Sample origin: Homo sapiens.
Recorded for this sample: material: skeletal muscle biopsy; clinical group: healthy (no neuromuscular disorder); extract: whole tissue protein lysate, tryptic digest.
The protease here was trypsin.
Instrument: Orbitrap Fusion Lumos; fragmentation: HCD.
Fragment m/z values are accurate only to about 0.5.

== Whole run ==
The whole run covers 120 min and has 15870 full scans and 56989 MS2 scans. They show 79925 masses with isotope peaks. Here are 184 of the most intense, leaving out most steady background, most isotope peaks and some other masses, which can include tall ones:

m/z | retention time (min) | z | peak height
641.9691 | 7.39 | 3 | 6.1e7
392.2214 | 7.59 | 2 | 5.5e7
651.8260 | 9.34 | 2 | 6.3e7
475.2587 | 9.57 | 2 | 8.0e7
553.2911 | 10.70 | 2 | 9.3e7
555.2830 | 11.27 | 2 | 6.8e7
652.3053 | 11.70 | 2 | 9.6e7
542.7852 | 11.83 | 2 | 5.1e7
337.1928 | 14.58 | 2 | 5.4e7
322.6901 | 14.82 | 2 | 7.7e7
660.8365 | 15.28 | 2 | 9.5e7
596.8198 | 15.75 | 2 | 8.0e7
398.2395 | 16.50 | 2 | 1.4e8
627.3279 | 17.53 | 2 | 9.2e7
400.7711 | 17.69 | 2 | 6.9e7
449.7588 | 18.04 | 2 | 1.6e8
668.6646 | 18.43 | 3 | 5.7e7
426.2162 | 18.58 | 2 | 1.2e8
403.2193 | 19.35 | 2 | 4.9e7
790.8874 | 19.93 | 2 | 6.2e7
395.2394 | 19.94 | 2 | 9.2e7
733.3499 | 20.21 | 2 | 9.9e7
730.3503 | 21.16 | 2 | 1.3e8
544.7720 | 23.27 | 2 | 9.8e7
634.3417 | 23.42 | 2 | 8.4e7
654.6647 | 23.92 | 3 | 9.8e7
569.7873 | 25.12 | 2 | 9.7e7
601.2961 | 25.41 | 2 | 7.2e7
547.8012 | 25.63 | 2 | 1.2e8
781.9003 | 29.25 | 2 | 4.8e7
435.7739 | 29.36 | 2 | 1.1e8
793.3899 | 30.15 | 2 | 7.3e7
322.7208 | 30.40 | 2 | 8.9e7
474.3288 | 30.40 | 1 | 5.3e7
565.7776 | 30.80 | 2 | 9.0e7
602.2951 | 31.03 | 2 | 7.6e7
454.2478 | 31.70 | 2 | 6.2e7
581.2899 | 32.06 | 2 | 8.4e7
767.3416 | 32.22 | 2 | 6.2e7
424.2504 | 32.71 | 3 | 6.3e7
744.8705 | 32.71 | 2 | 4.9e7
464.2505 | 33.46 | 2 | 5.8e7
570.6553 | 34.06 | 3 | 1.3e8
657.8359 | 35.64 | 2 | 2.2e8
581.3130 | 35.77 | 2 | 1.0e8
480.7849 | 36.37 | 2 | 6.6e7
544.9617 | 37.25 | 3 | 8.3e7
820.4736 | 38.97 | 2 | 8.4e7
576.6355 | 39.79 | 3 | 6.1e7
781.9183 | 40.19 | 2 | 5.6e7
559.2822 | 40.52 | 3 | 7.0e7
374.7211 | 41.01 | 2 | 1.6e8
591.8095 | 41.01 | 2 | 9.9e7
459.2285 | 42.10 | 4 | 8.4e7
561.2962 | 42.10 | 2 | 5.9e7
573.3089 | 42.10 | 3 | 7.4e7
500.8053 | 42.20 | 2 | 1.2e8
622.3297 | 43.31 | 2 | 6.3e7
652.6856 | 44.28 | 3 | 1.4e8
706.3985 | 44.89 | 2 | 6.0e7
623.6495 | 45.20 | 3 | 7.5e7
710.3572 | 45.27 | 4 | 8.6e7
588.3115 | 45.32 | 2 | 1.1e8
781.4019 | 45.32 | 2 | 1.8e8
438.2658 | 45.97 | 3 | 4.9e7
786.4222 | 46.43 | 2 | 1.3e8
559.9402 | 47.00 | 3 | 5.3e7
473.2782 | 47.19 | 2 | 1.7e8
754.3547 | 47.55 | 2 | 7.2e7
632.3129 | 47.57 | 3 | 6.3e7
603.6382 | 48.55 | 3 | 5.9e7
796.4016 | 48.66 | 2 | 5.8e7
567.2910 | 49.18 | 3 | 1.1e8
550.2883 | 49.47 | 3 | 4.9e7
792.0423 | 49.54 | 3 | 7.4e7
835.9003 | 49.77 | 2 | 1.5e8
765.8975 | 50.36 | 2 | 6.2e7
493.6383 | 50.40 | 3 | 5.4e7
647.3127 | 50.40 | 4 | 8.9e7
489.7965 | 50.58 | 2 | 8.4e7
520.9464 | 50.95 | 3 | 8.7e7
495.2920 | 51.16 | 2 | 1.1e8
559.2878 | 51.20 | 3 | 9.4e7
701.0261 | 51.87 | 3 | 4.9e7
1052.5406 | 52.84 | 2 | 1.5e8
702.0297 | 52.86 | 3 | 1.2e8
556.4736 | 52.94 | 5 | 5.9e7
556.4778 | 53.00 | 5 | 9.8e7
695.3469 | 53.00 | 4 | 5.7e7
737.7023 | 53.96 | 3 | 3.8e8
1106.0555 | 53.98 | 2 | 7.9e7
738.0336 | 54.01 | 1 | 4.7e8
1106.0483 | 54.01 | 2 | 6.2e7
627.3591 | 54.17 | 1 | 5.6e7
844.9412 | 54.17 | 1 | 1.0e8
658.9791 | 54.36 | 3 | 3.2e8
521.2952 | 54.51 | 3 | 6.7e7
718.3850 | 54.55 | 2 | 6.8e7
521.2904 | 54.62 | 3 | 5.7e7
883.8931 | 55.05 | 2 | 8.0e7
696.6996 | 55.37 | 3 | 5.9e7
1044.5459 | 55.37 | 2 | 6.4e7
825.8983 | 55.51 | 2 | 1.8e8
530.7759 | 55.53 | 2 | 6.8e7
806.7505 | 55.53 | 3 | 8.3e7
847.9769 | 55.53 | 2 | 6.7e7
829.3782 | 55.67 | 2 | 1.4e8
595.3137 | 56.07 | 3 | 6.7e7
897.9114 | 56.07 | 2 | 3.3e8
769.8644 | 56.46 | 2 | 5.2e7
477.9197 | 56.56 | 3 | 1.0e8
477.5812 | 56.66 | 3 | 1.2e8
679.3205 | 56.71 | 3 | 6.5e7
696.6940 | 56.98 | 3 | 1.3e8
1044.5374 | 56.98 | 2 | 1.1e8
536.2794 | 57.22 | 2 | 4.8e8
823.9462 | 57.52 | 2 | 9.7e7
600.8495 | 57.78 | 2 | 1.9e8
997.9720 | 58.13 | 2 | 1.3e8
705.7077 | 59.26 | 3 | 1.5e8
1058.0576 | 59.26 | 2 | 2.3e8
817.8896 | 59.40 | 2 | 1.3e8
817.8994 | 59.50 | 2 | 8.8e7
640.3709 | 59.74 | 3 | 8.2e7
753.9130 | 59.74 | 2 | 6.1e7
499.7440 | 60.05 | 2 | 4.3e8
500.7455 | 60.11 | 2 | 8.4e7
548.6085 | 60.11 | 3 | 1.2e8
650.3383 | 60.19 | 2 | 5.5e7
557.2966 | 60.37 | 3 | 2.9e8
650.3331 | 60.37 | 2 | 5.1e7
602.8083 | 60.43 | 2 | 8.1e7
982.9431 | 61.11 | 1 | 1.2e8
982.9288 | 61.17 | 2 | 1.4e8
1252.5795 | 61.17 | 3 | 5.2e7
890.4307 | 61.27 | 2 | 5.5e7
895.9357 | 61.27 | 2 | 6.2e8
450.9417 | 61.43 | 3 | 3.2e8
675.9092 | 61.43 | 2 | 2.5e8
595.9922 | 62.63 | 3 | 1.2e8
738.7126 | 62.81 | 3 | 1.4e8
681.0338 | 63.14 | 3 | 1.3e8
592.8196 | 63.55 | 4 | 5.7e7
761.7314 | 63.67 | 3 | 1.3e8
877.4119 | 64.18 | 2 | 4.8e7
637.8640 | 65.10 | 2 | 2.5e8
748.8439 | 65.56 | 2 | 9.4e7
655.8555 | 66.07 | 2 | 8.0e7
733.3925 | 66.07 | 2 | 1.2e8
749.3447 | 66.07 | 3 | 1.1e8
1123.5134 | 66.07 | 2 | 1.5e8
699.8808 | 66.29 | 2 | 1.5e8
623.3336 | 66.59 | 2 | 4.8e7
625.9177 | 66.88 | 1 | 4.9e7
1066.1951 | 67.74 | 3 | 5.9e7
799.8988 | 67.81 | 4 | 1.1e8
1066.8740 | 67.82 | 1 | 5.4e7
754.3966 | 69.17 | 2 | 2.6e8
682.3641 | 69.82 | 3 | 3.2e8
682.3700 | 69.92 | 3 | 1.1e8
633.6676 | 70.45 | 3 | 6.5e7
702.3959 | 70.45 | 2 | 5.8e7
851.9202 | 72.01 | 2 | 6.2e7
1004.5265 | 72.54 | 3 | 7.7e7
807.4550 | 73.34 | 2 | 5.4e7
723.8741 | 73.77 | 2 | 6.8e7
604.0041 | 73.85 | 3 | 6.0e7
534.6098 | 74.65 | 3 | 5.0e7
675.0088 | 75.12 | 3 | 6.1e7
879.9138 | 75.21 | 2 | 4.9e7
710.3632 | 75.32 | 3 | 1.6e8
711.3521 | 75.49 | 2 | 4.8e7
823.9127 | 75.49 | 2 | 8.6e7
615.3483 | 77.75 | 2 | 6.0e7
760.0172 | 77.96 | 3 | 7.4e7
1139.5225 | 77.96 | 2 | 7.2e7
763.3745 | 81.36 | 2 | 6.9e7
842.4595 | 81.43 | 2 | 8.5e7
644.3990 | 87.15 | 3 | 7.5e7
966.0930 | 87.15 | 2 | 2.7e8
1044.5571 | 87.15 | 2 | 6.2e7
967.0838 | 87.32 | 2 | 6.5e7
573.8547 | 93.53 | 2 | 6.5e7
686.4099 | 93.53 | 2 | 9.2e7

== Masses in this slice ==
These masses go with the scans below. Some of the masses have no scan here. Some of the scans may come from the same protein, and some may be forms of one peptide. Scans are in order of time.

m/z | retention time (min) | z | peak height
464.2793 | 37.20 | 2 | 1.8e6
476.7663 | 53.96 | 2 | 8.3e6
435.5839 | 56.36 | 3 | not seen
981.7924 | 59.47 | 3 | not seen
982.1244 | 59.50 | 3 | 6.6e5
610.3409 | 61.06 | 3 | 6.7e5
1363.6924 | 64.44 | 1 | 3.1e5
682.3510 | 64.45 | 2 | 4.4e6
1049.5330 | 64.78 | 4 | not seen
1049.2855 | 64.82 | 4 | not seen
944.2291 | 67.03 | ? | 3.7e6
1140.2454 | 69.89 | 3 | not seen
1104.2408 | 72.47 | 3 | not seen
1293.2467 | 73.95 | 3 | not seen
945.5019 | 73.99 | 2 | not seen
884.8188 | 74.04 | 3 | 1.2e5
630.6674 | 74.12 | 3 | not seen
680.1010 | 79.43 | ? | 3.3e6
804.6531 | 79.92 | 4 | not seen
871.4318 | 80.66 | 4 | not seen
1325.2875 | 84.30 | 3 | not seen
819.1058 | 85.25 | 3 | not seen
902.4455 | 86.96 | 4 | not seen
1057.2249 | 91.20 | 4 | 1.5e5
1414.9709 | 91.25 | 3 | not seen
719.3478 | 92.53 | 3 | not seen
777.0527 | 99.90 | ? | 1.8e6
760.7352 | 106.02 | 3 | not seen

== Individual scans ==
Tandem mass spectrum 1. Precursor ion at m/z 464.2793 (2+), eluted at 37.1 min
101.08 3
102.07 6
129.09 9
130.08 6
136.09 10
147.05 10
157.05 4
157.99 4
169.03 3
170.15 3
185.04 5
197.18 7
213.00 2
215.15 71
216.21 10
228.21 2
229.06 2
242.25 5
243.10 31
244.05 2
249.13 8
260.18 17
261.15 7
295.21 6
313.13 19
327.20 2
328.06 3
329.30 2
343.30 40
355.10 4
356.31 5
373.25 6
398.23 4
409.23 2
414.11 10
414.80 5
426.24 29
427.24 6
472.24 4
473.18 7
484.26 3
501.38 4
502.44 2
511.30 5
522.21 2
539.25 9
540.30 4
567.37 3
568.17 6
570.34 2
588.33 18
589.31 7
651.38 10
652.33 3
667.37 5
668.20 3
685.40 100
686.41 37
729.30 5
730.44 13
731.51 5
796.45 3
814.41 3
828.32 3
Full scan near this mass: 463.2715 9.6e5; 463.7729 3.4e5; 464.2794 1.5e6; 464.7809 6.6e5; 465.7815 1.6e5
Explained peaks: 129.09 (y1-H2O) | 147.05 (y1) | 215.15 (a2) | 243.10 (b2) | 260.18 (y2) | 343.30 (y6++) | 356.31 (y3-NH3) | 373.25 (y3) | 409.23 (b4-H2O) | 427.24 (b4) | 484.26 (y4-NH3) | 501.38 (y4) | 570.34 (y5-H2O) | 588.33 (y5) | 589.31 (y5 M+1) | 651.38 (b6-NH3) | 652.33 (b6-NH3 M+1) | 667.37 (y6-H2O) | 685.40 (y6) | 686.41 (y6 M+1) | 796.45 (y7-H2O) | 814.41 (y7)
Top candidate: LEPSQLLK
P(correct): 99%
Protein: Titin (TTN, Q8WZ42)

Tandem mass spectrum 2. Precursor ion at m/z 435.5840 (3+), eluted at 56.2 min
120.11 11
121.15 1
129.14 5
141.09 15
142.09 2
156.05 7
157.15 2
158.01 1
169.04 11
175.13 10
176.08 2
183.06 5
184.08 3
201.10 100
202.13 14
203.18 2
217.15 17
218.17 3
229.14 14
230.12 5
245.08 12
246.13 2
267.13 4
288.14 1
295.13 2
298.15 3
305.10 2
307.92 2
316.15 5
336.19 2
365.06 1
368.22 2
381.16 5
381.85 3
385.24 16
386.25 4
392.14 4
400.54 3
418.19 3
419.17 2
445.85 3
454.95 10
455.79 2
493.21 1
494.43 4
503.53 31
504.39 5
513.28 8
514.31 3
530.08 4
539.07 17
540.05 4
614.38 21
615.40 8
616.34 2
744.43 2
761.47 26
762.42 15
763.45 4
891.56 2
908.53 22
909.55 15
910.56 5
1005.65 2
Explained peaks: 120.11 (F immonium) | 175.13 (y1) | 201.10 (a2) | 229.14 (b2) | 368.22 (y3-NH3) | 381.16 (y6++) | 385.24 (y3) | 386.25 (y3 M+1) | 445.85 (y7-H2O++) | 454.95 (y7++) | 494.43 (y8-H2O++) | 503.53 (y8++) | 513.28 (y4) | 514.31 (y4 M+1) | 539.07 (y9++) | 614.38 (y5) | 615.40 (y5 M+1) | 761.47 (y6) | 762.42 (y6 M+1) | 908.53 (y7) | 909.55 (y7 M+1) | 1005.65 (y8)
Top candidate: DIAPFFTKPLR
P(correct): 99%
Protein: Titin (TTN, Q8WZ42)

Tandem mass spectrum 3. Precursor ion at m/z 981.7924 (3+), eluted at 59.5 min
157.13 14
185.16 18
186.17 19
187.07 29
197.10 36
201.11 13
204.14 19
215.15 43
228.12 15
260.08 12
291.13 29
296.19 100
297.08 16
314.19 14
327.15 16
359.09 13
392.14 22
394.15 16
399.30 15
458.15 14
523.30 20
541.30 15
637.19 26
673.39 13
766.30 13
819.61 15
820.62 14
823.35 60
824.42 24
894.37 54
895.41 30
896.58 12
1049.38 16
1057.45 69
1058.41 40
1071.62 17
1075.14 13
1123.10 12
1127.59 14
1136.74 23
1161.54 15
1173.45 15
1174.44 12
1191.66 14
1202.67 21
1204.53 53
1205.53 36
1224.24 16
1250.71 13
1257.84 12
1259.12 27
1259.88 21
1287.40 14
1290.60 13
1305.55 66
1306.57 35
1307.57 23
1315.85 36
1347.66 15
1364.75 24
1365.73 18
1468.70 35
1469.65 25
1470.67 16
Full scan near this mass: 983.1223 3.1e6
Explained peaks: 186.17 (y2-H2O) | 187.07 (y2-NH3 or a2) | 197.10 (b2-H2O or y4++) | 204.14 (y2) | 215.15 (b2) | 291.13 (y3) | 296.19 (b3-H2O) | 314.19 (b3) | 392.14 (y4) | 399.30 (a4) | 523.30 (y5 or b5-H2O) | 541.30 (b5) | 637.19 (y6) | 766.30 (y7) | 823.35 (y8) | 824.42 (y8 M+1) | 894.37 (y9) | 895.41 (y9 M+1) | 1057.45 (y10) | 1058.41 (y10 M+1) | 1127.59 (y20-H2O++) | 1136.74 (y20++) | 1161.54 (b10) | 1204.53 (y11) | 1205.53 (y11 M+1) | 1259.12 (y22++) | 1290.60 (b11) | 1305.55 (y12) | 1306.57 (y12 M+1) | 1315.85 (y23++) | 1347.66 (b12) | 1468.70 (y13) | 1469.65 (y13 M+1)
Top candidate: LTVLNMMKDDEGKYTFYAGENMTSGK
P(correct): 99%
Protein: Titin (TTN, Q8WZ42)

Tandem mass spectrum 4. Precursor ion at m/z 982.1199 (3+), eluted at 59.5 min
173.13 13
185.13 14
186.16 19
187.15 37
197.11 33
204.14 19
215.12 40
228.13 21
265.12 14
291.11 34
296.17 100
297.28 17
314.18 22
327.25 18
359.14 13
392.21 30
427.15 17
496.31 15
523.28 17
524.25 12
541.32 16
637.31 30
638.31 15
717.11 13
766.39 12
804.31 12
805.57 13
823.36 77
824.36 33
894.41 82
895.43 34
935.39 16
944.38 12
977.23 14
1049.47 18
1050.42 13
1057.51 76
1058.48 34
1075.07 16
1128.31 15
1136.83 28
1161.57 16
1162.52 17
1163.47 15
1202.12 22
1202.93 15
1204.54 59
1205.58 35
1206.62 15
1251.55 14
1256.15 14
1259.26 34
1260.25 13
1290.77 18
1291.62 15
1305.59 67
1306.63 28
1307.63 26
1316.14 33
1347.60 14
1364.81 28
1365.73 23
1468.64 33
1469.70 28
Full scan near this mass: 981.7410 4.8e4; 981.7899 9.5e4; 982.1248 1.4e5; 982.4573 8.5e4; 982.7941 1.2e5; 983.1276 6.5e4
Explained peaks: 186.16 (y2-H2O) | 187.15 (a2) | 204.14 (y2) | 215.12 (b2) | 291.11 (y3) | 296.17 (b3-H2O) | 314.18 (b3) | 392.21 (y4) | 427.15 (b4) | 523.28 (y5) | 637.31 (y6) | 638.31 (y6 M+1) | 766.39 (y7) | 804.31 (b7) | 823.36 (y8) | 824.36 (y8 M+1) | 894.41 (y9) | 895.43 (y9 M+1) | 1057.51 (y10) | 1058.48 (y10 M+1) | 1136.83 (y20++) | 1162.52 (b10) | 1163.47 (b10 M+1) | 1202.12 (y21++) | 1204.54 (y11) | 1205.58 (y11 M+1) | 1259.26 (y22++) | 1305.59 (y12) | 1306.63 (y12 M+1) | 1316.14 (y23++) | 1468.64 (y13) | 1469.70 (y13 M+1)
Top candidate: LTVLN(+0.98)MMKDDEGKYTFYAGENMTSGK
P(correct): 50%
Protein: Titin (TTN, Q8WZ42), if the peptide is right

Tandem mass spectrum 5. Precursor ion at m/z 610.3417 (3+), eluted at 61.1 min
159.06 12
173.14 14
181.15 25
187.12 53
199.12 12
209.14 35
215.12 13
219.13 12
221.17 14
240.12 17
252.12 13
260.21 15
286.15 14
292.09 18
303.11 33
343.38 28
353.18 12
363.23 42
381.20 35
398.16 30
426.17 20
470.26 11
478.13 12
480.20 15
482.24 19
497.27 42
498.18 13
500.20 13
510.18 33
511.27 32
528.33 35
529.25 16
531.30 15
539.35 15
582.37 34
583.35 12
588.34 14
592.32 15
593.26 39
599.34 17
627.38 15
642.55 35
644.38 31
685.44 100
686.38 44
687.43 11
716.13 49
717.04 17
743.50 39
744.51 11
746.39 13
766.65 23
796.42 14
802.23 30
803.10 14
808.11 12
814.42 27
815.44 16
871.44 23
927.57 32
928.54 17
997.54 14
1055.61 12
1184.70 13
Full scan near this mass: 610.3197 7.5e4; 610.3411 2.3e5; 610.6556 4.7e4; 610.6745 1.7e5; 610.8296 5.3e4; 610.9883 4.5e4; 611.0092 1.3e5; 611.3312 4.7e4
Compared with scan 1, this peptide measures about 901.46 Da heavier. Shared peaks include that scan's y2, y5, y6, y6++ and y7.
Explained peaks: 187.12 (y3++) | 199.12 (a2) | 209.14 (b2-H2O) | 260.21 (y2) | 343.38 (y6++) | 381.20 (b4-H2O) | 528.33 (y9++) | 588.34 (y5) | 593.26 (y10++) | 627.38 (b6-H2O) | 642.55 (y11++) | 685.44 (y6) | 686.38 (y6 M+1) | 716.13 (y12++) | 746.39 (a7) | 766.65 (y13++) | 796.42 (y7-H2O) | 802.23 (y14++) | 814.42 (y7) | 815.44 (y7 M+1) | 927.57 (y8) | 928.54 (y8 M+1) | 997.54 (b9-H2O) | 1055.61 (y9) | 1184.70 (y10)
Top candidate: EPATFVEKLEPSQLLK
P(correct): 99%
Protein: Titin (TTN, Q8WZ42)

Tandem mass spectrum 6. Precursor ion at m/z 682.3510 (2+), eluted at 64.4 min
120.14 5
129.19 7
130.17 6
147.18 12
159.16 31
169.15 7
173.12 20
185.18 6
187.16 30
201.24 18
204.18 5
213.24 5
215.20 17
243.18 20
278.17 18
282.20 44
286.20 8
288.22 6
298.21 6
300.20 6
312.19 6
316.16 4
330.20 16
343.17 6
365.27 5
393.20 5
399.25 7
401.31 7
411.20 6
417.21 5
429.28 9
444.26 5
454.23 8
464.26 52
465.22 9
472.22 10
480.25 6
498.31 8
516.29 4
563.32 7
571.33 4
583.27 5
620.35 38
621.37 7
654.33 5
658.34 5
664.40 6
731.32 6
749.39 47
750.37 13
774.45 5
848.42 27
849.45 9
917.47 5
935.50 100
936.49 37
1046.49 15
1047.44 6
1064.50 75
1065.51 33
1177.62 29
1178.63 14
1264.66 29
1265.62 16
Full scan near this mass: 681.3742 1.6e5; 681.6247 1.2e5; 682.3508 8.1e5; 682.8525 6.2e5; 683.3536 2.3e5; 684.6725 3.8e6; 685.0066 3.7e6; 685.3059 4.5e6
Explained peaks: 129.19 (y1-H2O) | 147.18 (y1) | 169.15 (b2-H2O) | 187.16 (b2) | 278.17 (y2) | 282.20 (b3-H2O) | 300.20 (b3) | 401.31 (a4) | 411.20 (b4-H2O) | 429.28 (b4) | 464.26 (y3) | 465.22 (y3 M+1) | 498.31 (b5-H2O) | 516.29 (b5) | 563.32 (y4) | 620.35 (y5) | 621.37 (y5 M+1) | 731.32 (y6-H2O) | 749.39 (y6) | 750.37 (y6 M+1) | 848.42 (y7) | 849.45 (y7 M+1) | 917.47 (y8-H2O) | 935.50 (y8) | 936.49 (y8 M+1) | 1046.49 (y9-H2O) | 1064.50 (y9) | 1065.51 (y9 M+1) | 1177.62 (y10) | 1178.63 (y10 M+1) | 1264.66 (y11) | 1265.62 (y11 M+1)
Top candidate: VSLESVEGVWMK
P(correct): 99%
Protein: Titin (TTN, Q8WZ42)

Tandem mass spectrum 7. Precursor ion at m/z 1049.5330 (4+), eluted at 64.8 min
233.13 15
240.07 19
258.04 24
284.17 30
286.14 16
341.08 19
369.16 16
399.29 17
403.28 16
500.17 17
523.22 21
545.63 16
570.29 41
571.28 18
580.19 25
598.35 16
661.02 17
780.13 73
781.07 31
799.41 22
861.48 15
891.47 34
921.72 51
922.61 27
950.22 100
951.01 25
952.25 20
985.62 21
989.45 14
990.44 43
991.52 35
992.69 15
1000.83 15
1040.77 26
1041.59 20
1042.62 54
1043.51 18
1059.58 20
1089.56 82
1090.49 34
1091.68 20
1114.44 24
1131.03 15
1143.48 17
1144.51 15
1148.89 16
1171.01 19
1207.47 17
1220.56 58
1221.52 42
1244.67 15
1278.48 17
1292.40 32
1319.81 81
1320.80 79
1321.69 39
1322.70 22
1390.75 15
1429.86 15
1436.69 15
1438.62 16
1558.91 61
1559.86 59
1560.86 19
Explained peaks: 286.14 (b2-H2O or y5++) | 403.28 (b3) | 570.29 (y5) | 571.28 (y5 M+1) | 661.02 (b11++) | 780.13 (y14++) | 799.41 (y7) | 921.72 (y17++) | 950.22 (y18++) | 985.62 (y19++) | 989.45 (b8) | 1059.58 (y9) | 1114.44 (y21++) | 1148.89 (b20++) | 1319.81 (y11) | 1320.80 (y11 M+1) | 1390.75 (y12) | 1438.62 (b27++) | 1558.91 (y14) | 1559.86 (y14 M+1)
Top candidate: RFVESRDVVMTDTSLTEEQ(+0.98)AGPGEPAAPYFITKPVVQK with an M+1 precursor
P(correct): 75%
Alternative assignments: RFVESRDVVMTDTSLTEEQAGPGEPAAPYFITKPVVQK with an M+2 precursor, probability 10%
Either deamidation, or the instrument picked a heavier isotope.
Protein: Titin (TTN, Q8WZ42)

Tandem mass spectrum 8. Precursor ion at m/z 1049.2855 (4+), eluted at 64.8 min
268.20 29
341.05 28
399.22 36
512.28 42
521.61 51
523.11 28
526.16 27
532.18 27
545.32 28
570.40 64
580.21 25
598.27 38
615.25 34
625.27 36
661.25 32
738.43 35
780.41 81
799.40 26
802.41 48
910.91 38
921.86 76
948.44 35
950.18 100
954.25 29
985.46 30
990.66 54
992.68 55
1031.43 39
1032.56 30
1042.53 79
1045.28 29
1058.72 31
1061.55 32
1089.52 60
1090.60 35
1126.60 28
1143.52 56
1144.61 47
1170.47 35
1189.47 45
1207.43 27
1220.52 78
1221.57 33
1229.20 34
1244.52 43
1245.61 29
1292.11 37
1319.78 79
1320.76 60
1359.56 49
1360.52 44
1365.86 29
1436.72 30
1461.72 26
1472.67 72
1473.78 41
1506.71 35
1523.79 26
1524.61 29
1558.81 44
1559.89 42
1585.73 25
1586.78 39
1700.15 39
Explained peaks: 532.18 (b4) | 545.32 (b9++) | 570.40 (y5) | 661.25 (b11++) | 799.40 (y7) | 950.18 (y18++) | 985.46 (y19++) | 990.66 (b8) | 1089.52 (b9) | 1090.60 (b9 M+1) | 1220.52 (b10) | 1221.57 (b10 M+1) | 1229.20 (y23++) | 1319.78 (y11) | 1320.76 (y11 M+1) | 1436.72 (b12) | 1461.72 (y13) | 1558.81 (y14) | 1559.89 (y14 M+1)
Top candidate: RFVESR(+0.98)DVVMTDTSLTEEQAGPGEPAAPYFITKPVVQK
P(correct): 40%
Protein: Titin (TTN, Q8WZ42), if the peptide is right

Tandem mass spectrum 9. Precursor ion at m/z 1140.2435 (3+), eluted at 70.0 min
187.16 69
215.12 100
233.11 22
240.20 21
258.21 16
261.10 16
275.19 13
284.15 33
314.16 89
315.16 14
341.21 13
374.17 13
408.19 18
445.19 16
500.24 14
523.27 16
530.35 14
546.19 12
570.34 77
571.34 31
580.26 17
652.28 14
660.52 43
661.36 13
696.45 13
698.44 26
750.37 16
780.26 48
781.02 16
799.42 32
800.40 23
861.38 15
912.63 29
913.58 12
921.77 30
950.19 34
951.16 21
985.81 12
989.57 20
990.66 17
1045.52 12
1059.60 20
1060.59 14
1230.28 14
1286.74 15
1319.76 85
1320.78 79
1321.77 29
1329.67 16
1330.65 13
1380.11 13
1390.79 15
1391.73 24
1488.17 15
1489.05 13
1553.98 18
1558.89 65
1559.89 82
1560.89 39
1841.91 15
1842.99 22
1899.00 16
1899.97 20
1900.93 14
Explained peaks: 187.16 (a2) | 215.12 (b2) | 258.21 (y2-NH3) | 275.19 (y2) | 314.16 (b3) | 374.17 (y3) | 445.19 (b4) | 530.35 (y9++) | 546.19 (b5) | 570.34 (y5) | 571.34 (y5 M+1) | 660.52 (y11++) | 698.44 (y6) | 799.42 (y7) | 912.63 (y8) | 913.58 (y8 M+1) | 921.77 (y17++) | 950.19 (y18++) | 985.81 (y19++) | 1045.52 (b10-H2O) | 1059.60 (y9) | 1060.59 (y9 M+1) | 1319.76 (y11) | 1320.78 (y11 M+1) | 1329.67 (y25++) | 1380.11 (y26++) | 1390.79 (y12) | 1488.17 (y28++) | 1558.89 (y14) | 1841.91 (y17) | 1899.00 (y18) | 1899.97 (y18 M+1)
Top candidate: DVVMTDTSLTEEQAGPGEPAAPYFITKPVVQK
P(correct): 99%
Protein: Titin (TTN, Q8WZ42)

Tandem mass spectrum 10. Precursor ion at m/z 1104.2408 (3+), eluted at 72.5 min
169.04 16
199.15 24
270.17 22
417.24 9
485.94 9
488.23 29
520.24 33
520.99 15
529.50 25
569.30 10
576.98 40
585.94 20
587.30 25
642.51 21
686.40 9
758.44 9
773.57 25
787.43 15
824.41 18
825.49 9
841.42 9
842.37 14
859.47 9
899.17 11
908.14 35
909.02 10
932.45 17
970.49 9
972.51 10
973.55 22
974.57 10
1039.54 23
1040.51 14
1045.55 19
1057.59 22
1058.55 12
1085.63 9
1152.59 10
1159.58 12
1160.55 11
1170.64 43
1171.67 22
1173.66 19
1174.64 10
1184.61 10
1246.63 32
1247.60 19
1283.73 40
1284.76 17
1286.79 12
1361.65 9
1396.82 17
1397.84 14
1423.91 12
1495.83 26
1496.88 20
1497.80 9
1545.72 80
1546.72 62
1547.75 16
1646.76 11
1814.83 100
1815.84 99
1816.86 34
Explained peaks: 199.15 (b2) | 417.24 (y3) | 485.94 (b9++) | 488.23 (y4) | 529.50 (b10++) | 569.30 (b5 or y5-H2O) | 576.98 (b11-H2O++) | 585.94 (b11++) | 587.30 (y5) | 642.51 (b12++) | 686.40 (y6) | 773.57 (y14++) | 787.43 (y7) | 842.37 (b8) | 859.47 (y16++) | 899.17 (y17-H2O++) | 908.14 (y17++) | 970.49 (b9) | 973.55 (y8) | 974.57 (y8 M+1) | 1039.54 (b10-H2O) | 1057.59 (b10) | 1058.55 (b10 M+1) | 1085.63 (y9-NH3) | 1152.59 (b11-H2O) | 1159.58 (y10) | 1160.55 (y10 M+1) | 1170.64 (b11 or y22++) | 1246.63 (y11) | 1247.60 (y11 M+1) | 1283.73 (b12) | 1284.76 (b12 M+1) | 1361.65 (y12) | 1396.82 (b13) | 1397.84 (b13 M+1) | 1495.83 (b14) | 1496.88 (b14 M+1) | 1545.72 (y14) | 1546.72 (y14 M+1) | 1646.76 (y15) | 1814.83 (y17) | 1815.84 (y17 M+1)
Top candidate: VVIKEDGTQSLIIVPATPSDSGEWTVVAQNR with an M+1 precursor
P(correct): 75%
Protein: Titin (TTN, Q8WZ42), if the peptide is right

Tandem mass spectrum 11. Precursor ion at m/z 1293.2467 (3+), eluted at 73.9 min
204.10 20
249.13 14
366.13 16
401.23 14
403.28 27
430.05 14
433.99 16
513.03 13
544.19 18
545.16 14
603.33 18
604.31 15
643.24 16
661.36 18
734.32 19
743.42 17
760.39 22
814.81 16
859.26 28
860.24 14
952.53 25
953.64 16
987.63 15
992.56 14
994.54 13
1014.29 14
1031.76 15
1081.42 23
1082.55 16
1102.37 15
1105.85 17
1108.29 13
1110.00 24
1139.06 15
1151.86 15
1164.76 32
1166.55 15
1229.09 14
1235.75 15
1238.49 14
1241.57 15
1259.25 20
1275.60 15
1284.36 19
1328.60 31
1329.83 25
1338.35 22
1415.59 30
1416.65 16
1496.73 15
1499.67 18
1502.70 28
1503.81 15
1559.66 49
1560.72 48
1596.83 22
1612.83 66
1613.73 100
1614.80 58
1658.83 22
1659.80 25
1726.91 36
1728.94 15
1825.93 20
Explained peaks: 403.28 (y3) | 603.33 (y5) | 952.53 (y8) | 953.64 (y8 M+1) | 1081.42 (y9) | 1082.55 (y9 M+1) | 1110.00 (b19++) | 1241.57 (y10) | 1328.60 (y11) | 1415.59 (y12) | 1416.65 (y12 M+1) | 1499.67 (b13) | 1502.70 (y13) | 1503.81 (y13 M+1) | 1559.66 (y14) | 1560.72 (y14 M+1) | 1658.83 (y15) | 1659.80 (y15 M+1) | 1728.94 (b31-H2O++)
Top candidate: FYSAELHDSGQYTFEISNEVGSSSC(+57.02)ETTFTVLDR with an M+1 precursor
P(correct): 90%
Protein: Titin (TTN, Q8WZ42)

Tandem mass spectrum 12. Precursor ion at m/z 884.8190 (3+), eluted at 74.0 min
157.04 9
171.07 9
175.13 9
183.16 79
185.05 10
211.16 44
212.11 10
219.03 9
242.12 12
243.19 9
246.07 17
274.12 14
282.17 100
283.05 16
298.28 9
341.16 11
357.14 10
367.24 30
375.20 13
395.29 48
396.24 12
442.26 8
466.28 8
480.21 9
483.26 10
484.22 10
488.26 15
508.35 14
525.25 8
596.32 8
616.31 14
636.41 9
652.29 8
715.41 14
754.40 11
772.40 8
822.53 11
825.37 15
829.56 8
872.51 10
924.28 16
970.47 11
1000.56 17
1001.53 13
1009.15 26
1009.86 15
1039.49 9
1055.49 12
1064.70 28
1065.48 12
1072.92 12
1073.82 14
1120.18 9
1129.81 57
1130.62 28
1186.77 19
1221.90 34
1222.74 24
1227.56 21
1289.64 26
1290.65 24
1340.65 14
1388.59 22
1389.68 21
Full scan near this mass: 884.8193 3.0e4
Explained peaks: 183.16 (a2) | 211.16 (b2) | 246.07 (y2) | 282.17 (b3) | 367.24 (a4) | 375.20 (y3) | 395.29 (b4) | 396.24 (b4 M+1) | 488.26 (y4) | 508.35 (b5) | 616.31 (y5) | 636.41 (b6) | 715.41 (y6) | 924.28 (y16++) | 1000.56 (y9) | 1001.53 (y9 M+1) | 1009.15 (y18++) | 1072.92 (y19++) | 1129.81 (y20++) | 1221.90 (y22++) | 1289.64 (y11) | 1290.65 (y11 M+1) | 1388.59 (y12) | 1389.68 (y12 M+1)
Top candidate: PIAILQGLSDQKVC(+57.02)EGDIVQLEVK
P(correct): 99%
Protein: Titin (TTN, Q8WZ42)

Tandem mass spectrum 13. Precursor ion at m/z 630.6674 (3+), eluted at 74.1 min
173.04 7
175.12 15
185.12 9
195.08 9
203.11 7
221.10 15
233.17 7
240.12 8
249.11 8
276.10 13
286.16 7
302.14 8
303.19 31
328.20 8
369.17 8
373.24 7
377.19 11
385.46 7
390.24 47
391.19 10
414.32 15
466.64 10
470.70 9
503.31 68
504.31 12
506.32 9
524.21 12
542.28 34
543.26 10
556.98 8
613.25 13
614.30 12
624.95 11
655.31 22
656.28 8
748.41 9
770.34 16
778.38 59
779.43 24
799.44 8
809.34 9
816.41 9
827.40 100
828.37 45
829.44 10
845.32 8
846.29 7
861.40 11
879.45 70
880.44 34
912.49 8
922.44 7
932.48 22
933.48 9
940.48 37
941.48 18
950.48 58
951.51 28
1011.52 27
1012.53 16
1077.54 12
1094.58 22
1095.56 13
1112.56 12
Explained peaks: 175.12 (y1) | 195.08 (b2) | 286.16 (y3-NH3) | 303.19 (y3) | 328.20 (b6++) | 373.24 (y4-NH3) | 377.19 (b4-H2O) | 390.24 (y4) | 391.19 (y4 M+1) | 414.32 (b8++) | 470.70 (b9++) | 503.31 (y5) | 504.31 (y5 M+1) | 506.32 (b10++) | 524.21 (b5-H2O) | 542.28 (b5) | 543.26 (b5 M+1) | 556.98 (b11++) | 624.95 (parent-H2O+++) | 655.31 (b6) | 656.28 (b6 M+1) | 748.41 (y14++) | 770.34 (b7) | 778.38 (y7) | 779.43 (y7 M+1) | 799.44 (a8) | 809.34 (b8-H2O) | 827.40 (b8) | 828.37 (b8 M+1) | 879.45 (y8) | 880.44 (y8 M+1) | 912.49 (a9) | 922.44 (b9-H2O) | 932.48 (y9-H2O) | 933.48 (y9-H2O M+1) | 940.48 (b9) | 941.48 (b9 M+1) | 950.48 (y9) | 951.51 (y9 M+1) | 1011.52 (b10) | 1012.53 (b10 M+1) | 1094.58 (b11-H2O) | 1095.56 (b11-H2O M+1) | 1112.56 (b11)
Top candidate: HGISFIDGLATFQISGAR
P(correct): 99%
Protein: Titin (TTN, Q8WZ42)

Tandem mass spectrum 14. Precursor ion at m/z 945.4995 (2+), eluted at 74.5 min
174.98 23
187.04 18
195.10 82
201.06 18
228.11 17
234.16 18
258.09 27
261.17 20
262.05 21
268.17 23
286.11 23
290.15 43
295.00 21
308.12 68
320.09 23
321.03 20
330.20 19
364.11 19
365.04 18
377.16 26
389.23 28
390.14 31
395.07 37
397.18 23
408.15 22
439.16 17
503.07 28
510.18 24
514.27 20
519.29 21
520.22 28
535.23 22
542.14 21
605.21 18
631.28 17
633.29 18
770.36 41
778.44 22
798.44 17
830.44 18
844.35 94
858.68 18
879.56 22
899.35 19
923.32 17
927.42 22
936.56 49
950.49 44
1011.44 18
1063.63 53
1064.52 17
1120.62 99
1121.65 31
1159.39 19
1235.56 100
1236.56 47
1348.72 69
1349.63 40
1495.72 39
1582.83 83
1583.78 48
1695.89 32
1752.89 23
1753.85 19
Same neutral mass as scan 13, at another charge and at about the same time. Recurring here: scan 13's b5, b7, b10, y1, y4, y7, y8 and y9.
Explained peaks: 174.98 (y1) | 195.10 (b2) | 228.11 (y2-H2O) | 286.11 (y3-NH3) | 290.15 (b3-H2O) | 308.12 (b3) | 377.16 (b4-H2O) | 390.14 (y4) | 395.07 (b4) | 514.27 (a5) | 542.14 (b5) | 631.28 (y6) | 770.36 (b7) | 778.44 (y7) | 879.56 (y8) | 936.56 (parent-H2O++) | 950.49 (y9) | 1011.44 (b10) | 1063.63 (y10) | 1064.52 (y10 M+1) | 1120.62 (y11) | 1121.65 (y11 M+1) | 1235.56 (y12) | 1236.56 (y12 M+1) | 1348.72 (y13) | 1349.63 (y13 M+1) | 1495.72 (y14) | 1582.83 (y15) | 1583.78 (y15 M+1) | 1695.89 (y16) | 1752.89 (y17) | 1753.85 (y17 M+1)
Top candidate: HGISFIDGLATFQISGAR
P(correct): 99%
Protein: Titin (TTN, Q8WZ42)

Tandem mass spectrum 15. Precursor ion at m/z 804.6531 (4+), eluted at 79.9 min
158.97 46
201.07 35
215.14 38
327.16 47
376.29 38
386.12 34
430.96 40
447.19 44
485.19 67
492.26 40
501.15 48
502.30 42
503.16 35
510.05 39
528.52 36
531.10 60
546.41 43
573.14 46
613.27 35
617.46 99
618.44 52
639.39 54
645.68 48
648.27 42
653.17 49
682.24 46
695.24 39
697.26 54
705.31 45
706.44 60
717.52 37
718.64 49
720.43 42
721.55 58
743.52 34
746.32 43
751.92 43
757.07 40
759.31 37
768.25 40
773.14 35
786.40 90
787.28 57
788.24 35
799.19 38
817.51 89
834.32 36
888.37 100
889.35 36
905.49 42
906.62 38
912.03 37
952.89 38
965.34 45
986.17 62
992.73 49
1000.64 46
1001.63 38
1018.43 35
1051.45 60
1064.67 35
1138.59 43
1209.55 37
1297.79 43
Explained peaks: 376.29 (y4) | 447.19 (y5) | 546.41 (y6) | 617.46 (y7) | 618.44 (y7 M+1) | 705.31 (b6) | 746.32 (y8) | 817.51 (y9) | 888.37 (y10) | 889.35 (y10 M+1) | 905.49 (b8) | 1018.43 (b9) | 1051.45 (y11) | 1138.59 (y12) | 1209.55 (y13)
Top candidate: YGVQEQVTISGAAGAAASVSASASYAAEAVATGAK with an M+1 precursor
P(correct): 90%
Protein: Titin (TTN, Q8WZ42)

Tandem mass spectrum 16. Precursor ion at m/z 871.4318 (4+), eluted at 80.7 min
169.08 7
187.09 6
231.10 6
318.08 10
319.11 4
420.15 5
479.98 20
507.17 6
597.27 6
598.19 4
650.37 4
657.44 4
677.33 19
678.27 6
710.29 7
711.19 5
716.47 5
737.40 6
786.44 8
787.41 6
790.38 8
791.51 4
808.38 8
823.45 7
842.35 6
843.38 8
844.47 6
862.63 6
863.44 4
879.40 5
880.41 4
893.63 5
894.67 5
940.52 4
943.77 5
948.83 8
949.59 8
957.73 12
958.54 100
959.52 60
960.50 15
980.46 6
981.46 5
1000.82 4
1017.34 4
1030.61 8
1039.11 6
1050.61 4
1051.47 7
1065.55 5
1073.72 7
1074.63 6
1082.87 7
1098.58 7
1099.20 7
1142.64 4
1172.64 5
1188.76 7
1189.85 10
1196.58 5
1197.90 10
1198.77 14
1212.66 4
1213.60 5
Explained peaks: 420.15 (y4) | 479.98 (y10++) | 507.17 (y5) | 597.27 (b5) | 650.37 (b11++) | 677.33 (y7) | 678.27 (y7 M+1) | 710.29 (b6) | 790.38 (y8) | 791.51 (y8 M+1) | 823.45 (b7) | 843.38 (y9-H2O) | 940.52 (y10-H2O) | 948.83 (b17-H2O++ or b17-NH3++) | 957.73 (b17++) | 958.54 (y10) | 959.52 (y10 M+1) | 1039.11 (b18++) | 1172.64 (y12) | 1197.90 (b21-H2O++ or b21-NH3++)
Top candidate: QSHMLLIEDMTKEDAGNYSFTIPALGLSTSGR
P(correct): 99%
Protein: Titin (TTN, Q8WZ42)

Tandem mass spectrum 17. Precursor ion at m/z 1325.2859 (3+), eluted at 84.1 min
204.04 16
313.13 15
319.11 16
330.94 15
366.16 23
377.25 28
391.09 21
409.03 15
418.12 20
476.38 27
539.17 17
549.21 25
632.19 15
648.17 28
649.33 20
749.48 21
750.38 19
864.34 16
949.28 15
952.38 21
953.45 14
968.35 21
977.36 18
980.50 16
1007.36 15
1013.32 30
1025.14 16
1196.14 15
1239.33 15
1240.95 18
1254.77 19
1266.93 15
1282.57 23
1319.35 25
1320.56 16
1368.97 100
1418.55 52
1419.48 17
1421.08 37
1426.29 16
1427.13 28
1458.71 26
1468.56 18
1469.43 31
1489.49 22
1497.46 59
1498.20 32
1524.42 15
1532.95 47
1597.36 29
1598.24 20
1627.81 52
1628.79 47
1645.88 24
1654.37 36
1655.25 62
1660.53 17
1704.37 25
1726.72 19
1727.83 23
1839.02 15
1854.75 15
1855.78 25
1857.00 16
Explained peaks: 377.25 (y3) | 409.03 (b3) | 476.38 (y4) | 539.17 (a5) | 549.21 (b5-H2O) | 648.17 (y6 or b6-H2O) | 749.48 (y7) | 952.38 (a9) | 980.50 (b9) | 1013.32 (y18++) | 1282.57 (y11) | 1319.35 (parent-H2O+++) | 1368.97 (y24++) | 1418.55 (y25++) | 1468.56 (y26++) | 1497.46 (y27++) | 1532.95 (y28++) | 1597.36 (y29++) | 1627.81 (y14) | 1628.79 (y14 M+1) | 1654.37 (y30++) | 1726.72 (y15) | 1727.83 (y15 M+1) | 1854.75 (y16)
Top candidate: FTC(+57.02)SAVNEAGTVSTSC(+57.02)YLAVQVSEEFEKETTAVTEK with an M+1 precursor
P(correct): 90%
Protein: Titin (TTN, Q8WZ42)

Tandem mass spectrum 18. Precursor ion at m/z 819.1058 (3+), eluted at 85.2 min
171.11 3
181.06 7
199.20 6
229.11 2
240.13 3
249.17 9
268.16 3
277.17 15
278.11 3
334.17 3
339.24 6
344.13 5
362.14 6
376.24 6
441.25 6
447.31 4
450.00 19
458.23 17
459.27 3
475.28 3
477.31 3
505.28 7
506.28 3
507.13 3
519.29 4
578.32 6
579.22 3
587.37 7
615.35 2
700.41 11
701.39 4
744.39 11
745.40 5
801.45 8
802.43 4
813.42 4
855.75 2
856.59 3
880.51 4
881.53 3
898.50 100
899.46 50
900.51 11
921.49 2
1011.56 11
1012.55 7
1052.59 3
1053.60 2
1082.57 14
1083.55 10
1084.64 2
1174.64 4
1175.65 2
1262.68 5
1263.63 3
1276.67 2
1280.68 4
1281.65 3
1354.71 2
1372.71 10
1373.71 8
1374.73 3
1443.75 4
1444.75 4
Explained peaks: -
Top candidate: no peptide assigned

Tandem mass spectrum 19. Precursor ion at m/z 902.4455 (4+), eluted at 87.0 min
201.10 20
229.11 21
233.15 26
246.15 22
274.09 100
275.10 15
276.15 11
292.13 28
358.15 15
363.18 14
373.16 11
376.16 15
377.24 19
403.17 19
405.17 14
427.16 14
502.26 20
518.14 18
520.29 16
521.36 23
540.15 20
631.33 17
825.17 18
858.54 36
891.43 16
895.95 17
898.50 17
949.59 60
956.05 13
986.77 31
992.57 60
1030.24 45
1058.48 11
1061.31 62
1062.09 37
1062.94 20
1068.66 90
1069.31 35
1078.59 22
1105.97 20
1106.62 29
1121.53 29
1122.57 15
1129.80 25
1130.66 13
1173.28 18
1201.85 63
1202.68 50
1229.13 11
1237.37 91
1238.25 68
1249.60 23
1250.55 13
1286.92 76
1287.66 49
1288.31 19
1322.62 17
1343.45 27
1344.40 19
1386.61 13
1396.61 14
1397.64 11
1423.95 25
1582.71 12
Explained peaks: 274.09 (b3-H2O) | 292.13 (b3) | 363.18 (y3) | 377.24 (a4) | 405.17 (b4) | 502.26 (b5-H2O) | 520.29 (b5) | 521.36 (y5) | 825.17 (y22+++) | 858.54 (y23+++) | 891.43 (y8) | 895.95 (y24+++) | 956.05 (y16++) | 992.57 (y26+++) | 1030.24 (y27+++) | 1061.31 (y18++) | 1068.66 (y28+++) | 1105.97 (b20++ or y29+++) | 1121.53 (y10) | 1122.57 (y10 M+1) | 1129.80 (y19++) | 1173.28 (y20++) | 1201.85 (y21++) | 1237.37 (y22++) | 1249.60 (y11) | 1250.55 (y11 M+1) | 1286.92 (y23++) | 1343.45 (y24++) | 1396.61 (y12) | 1397.64 (y12 M+1) | 1582.71 (y13)
Top candidate: GSFIDLEC(+57.02)IVAGSHPISIQWFKDDQEISASEK
P(correct): 99%
Protein: Titin (TTN, Q8WZ42)

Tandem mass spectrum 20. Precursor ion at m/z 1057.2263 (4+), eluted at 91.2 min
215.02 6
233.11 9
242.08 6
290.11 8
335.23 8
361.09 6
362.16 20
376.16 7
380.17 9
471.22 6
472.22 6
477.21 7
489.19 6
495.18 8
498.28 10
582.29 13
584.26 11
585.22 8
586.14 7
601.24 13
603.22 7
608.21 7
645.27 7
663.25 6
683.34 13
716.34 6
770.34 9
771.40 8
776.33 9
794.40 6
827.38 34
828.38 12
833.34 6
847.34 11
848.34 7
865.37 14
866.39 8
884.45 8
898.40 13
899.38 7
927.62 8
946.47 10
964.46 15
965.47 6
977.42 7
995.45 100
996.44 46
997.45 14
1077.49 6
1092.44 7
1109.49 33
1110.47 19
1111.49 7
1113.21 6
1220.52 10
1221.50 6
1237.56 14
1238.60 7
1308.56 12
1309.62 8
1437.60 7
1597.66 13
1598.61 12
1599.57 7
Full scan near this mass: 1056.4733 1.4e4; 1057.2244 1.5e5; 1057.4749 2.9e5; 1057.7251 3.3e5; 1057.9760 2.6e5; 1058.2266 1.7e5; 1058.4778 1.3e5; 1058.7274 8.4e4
Explained peaks: 215.02 (b2-H2O) | 233.11 (b2) | 335.23 (y3) | 362.16 (b3-H2O) | 380.17 (b3) | 477.21 (y4-H2O) | 495.18 (y4) | 498.28 (y10++) | 582.29 (y5) | 608.21 (b5) | 683.34 (y6) | 770.34 (y7) | 776.33 (b7-H2O) | 794.40 (b7) | 827.38 (y8) | 828.38 (y8 M+1) | 847.34 (b8-H2O) | 848.34 (b8-H2O M+1) | 865.37 (b8) | 866.39 (b8 M+1) | 898.40 (y9) | 899.38 (y9 M+1) | 946.47 (b9-H2O) | 964.46 (b9) | 965.47 (b9 M+1) | 977.42 (y10-H2O) | 995.45 (y10) | 996.44 (y10 M+1) | 1077.49 (b10) | 1092.44 (y11-NH3) | 1109.49 (y11) | 1110.47 (y11 M+1) | 1220.52 (y12-NH3) | 1221.50 (y12-NH3 M+1) | 1237.56 (y12) | 1238.60 (y12 M+1) | 1308.56 (y13) | 1309.62 (y13 M+1) | 1437.60 (y14) | 1597.66 (y15) | 1598.61 (y15 M+1)
Top candidate: MTFIDSVAVIQMNNLSTEDSGDFIC(+57.02)EAQNPAGSTSC(+57.02)STK
P(correct): 99%
Protein: Titin (TTN, Q8WZ42)

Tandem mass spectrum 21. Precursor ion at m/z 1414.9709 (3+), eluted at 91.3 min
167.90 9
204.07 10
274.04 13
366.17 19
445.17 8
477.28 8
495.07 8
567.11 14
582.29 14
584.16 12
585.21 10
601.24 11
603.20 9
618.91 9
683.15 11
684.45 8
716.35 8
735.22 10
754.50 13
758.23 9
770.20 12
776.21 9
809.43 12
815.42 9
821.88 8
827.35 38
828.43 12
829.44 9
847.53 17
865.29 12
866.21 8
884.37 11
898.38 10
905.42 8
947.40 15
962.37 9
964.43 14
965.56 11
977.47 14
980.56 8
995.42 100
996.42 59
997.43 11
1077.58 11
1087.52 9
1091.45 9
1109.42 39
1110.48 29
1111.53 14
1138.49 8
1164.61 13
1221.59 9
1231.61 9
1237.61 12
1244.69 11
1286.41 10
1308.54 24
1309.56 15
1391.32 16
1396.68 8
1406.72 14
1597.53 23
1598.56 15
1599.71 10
Explained peaks: 495.07 (y4) | 582.29 (y5) | 683.15 (y6) | 770.20 (y7) | 827.35 (y8) | 828.43 (y8 M+1) | 865.29 (b8) | 866.21 (b8 M+1) | 898.38 (y9) | 964.43 (b9) | 965.56 (b9 M+1) | 977.47 (y10-H2O) | 995.42 (y10) | 996.42 (y10 M+1) | 1077.58 (b10) | 1091.45 (y11-H2O) | 1109.42 (y11) | 1110.48 (y11 M+1) | 1231.61 (y23++) | 1237.61 (y12) | 1308.54 (y13) | 1309.56 (y13 M+1) | 1597.53 (y15) | 1598.56 (y15 M+1)
Top candidate: MTFIDSVAVIQM(+15.99)NNLSTEDSGDFIC(+57.02)EAQNPAGSTSC(+57.02)STK with an M+1 precursor
P(correct): 85%
Protein: Titin (TTN, Q8WZ42)

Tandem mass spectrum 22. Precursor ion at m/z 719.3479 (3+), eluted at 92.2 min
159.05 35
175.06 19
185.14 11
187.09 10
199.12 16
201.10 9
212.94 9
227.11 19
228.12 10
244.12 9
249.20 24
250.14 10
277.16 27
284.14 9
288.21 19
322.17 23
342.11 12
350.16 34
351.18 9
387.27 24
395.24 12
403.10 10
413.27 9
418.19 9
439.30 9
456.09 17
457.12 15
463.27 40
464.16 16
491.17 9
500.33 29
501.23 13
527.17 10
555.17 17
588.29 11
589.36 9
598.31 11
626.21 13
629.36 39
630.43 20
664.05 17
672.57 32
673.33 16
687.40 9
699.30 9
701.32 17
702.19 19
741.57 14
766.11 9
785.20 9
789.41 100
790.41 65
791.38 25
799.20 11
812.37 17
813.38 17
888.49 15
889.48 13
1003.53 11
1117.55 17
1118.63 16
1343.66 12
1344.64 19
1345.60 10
Explained peaks: 159.05 (W immonium) | 175.06 (y1) | 249.20 (a2) | 277.16 (b2) | 288.21 (y2) | 387.27 (y3) | 395.24 (y6++) | 463.27 (b3) | 464.16 (b3 M+1) | 500.33 (y4) | 501.23 (y4 M+1) | 598.31 (a4) | 629.36 (y5) | 630.43 (y5 M+1) | 672.57 (y11++) | 766.11 (y12++) | 789.41 (y6) | 790.41 (y6 M+1) | 812.37 (b5) | 888.49 (y7) | 1003.53 (y8) | 1344.64 (y11) | 1345.60 (y11 M+1)
Top candidate: IYWYWPEDN(+0.98)VC(+57.02)ELVIR
P(correct): 55%
Alternative assignments: IYWYWPEDNVC(+57.02)ELVIR with an M+1 precursor, probability 35%
Either deamidation, or the instrument picked a heavier isotope.
Protein: Titin (TTN, Q8WZ42)

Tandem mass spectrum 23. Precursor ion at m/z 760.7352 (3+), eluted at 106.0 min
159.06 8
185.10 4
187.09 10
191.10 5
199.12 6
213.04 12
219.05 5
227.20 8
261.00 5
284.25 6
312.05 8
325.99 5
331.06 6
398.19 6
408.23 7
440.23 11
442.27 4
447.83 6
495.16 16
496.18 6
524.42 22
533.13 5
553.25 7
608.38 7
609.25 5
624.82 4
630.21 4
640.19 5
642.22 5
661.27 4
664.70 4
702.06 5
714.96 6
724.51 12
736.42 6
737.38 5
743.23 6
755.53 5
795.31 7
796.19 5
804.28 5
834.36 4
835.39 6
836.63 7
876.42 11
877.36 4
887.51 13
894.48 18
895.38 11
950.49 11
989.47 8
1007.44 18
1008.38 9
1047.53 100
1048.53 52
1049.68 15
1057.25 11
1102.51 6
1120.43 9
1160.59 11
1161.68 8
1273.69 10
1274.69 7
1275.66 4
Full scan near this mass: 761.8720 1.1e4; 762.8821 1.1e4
Explained peaks: 187.09 (y2-NH3) | 191.10 (a2) | 219.05 (b2) | 227.20 (b4++) | 261.00 (y3) | 408.23 (y4) | 495.16 (y5) | 496.18 (y5 M+1) | 524.42 (y10++) | 736.42 (y7) | 795.31 (b8) | 835.39 (y8) | 876.42 (b9-H2O) | 894.48 (b9) | 895.38 (b9 M+1) | 950.49 (y9) | 989.47 (b10-H2O) | 1007.44 (b10) | 1008.38 (b10 M+1) | 1047.53 (y10) | 1048.53 (y10 M+1) | 1102.51 (b11-H2O) | 1120.43 (b11) | 1160.59 (y11) | 1161.68 (y11 M+1) | 1273.69 (y12) | 1274.69 (y12 M+1)
Top candidate: MSFSN(+0.98)GVAVLIIPDVQISFGGK
P(correct): 95%
Protein: Titin (TTN, Q8WZ42)

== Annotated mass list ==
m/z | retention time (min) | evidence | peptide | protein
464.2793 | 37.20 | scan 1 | LEPSQLLK | TTN
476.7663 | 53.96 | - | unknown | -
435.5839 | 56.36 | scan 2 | DIAPFFTKPLR | TTN
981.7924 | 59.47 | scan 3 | LTVLNMMKDDEGKYTFYAGENMTSGK | TTN
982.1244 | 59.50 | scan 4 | LTVLN(+0.98)MMKDDEGKYTFYAGENMTSGK (only a guess) | TTN, if the peptide is right
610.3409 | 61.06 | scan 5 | EPATFVEKLEPSQLLK | TTN
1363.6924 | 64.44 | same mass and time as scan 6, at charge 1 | VSLESVEGVWMK | TTN
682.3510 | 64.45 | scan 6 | VSLESVEGVWMK | TTN
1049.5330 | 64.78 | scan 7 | RFVESRDVVMTDTSLTEEQ(+0.98)AGPGEPAAPYFITKPVVQK with an M+1 precursor (uncertain) | TTN
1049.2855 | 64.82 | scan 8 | RFVESR(+0.98)DVVMTDTSLTEEQAGPGEPAAPYFITKPVVQK (only a guess) | TTN, if the peptide is right
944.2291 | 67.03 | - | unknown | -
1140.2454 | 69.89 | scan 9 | DVVMTDTSLTEEQAGPGEPAAPYFITKPVVQK | TTN
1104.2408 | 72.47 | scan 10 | VVIKEDGTQSLIIVPATPSDSGEWTVVAQNR with an M+1 precursor (uncertain) | TTN, if the peptide is right
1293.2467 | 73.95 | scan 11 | FYSAELHDSGQYTFEISNEVGSSSC(+57.02)ETTFTVLDR with an M+1 precursor | TTN
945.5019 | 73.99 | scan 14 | HGISFIDGLATFQISGAR | TTN
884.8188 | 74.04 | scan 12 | PIAILQGLSDQKVC(+57.02)EGDIVQLEVK | TTN
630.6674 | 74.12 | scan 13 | HGISFIDGLATFQISGAR | TTN
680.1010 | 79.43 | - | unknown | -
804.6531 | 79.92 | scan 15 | YGVQEQVTISGAAGAAASVSASASYAAEAVATGAK with an M+1 precursor | TTN
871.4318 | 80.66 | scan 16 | QSHMLLIEDMTKEDAGNYSFTIPALGLSTSGR | TTN
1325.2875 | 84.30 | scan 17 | FTC(+57.02)SAVNEAGTVSTSC(+57.02)YLAVQVSEEFEKETTAVTEK with an M+1 precursor | TTN
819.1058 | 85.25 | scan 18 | unknown | -
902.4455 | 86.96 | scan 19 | GSFIDLEC(+57.02)IVAGSHPISIQWFKDDQEISASEK | TTN
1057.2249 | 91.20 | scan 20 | MTFIDSVAVIQMNNLSTEDSGDFIC(+57.02)EAQNPAGSTSC(+57.02)STK | TTN
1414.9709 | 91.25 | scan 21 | MTFIDSVAVIQM(+15.99)NNLSTEDSGDFIC(+57.02)EAQNPAGSTSC(+57.02)STK with an M+1 precursor | TTN
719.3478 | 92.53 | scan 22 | IYWYWPEDN(+0.98)VC(+57.02)ELVIR (uncertain) | TTN
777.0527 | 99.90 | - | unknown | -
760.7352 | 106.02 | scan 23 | MSFSN(+0.98)GVAVLIIPDVQISFGGK | TTN

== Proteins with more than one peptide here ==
- Scans 1, 2, 3, 5, 6, 7, 9, 11, 12, 13, 14, 15, 16, 17, 19, 20, 21, 22 and 23: 17 peptides of Titin (TTN, Q8WZ42). These scans cover residues 380-414, 1013-1048, 1055-1092, 2124-2139, 2355-2390, 2408-2439, 2589-2614, 4899-4920, 5003-5047, 5224-5239, 5616-5647, 5835-5852 and 6399-6437 of its 34350 residues. Scans 4, 8 and 10 may belong here too.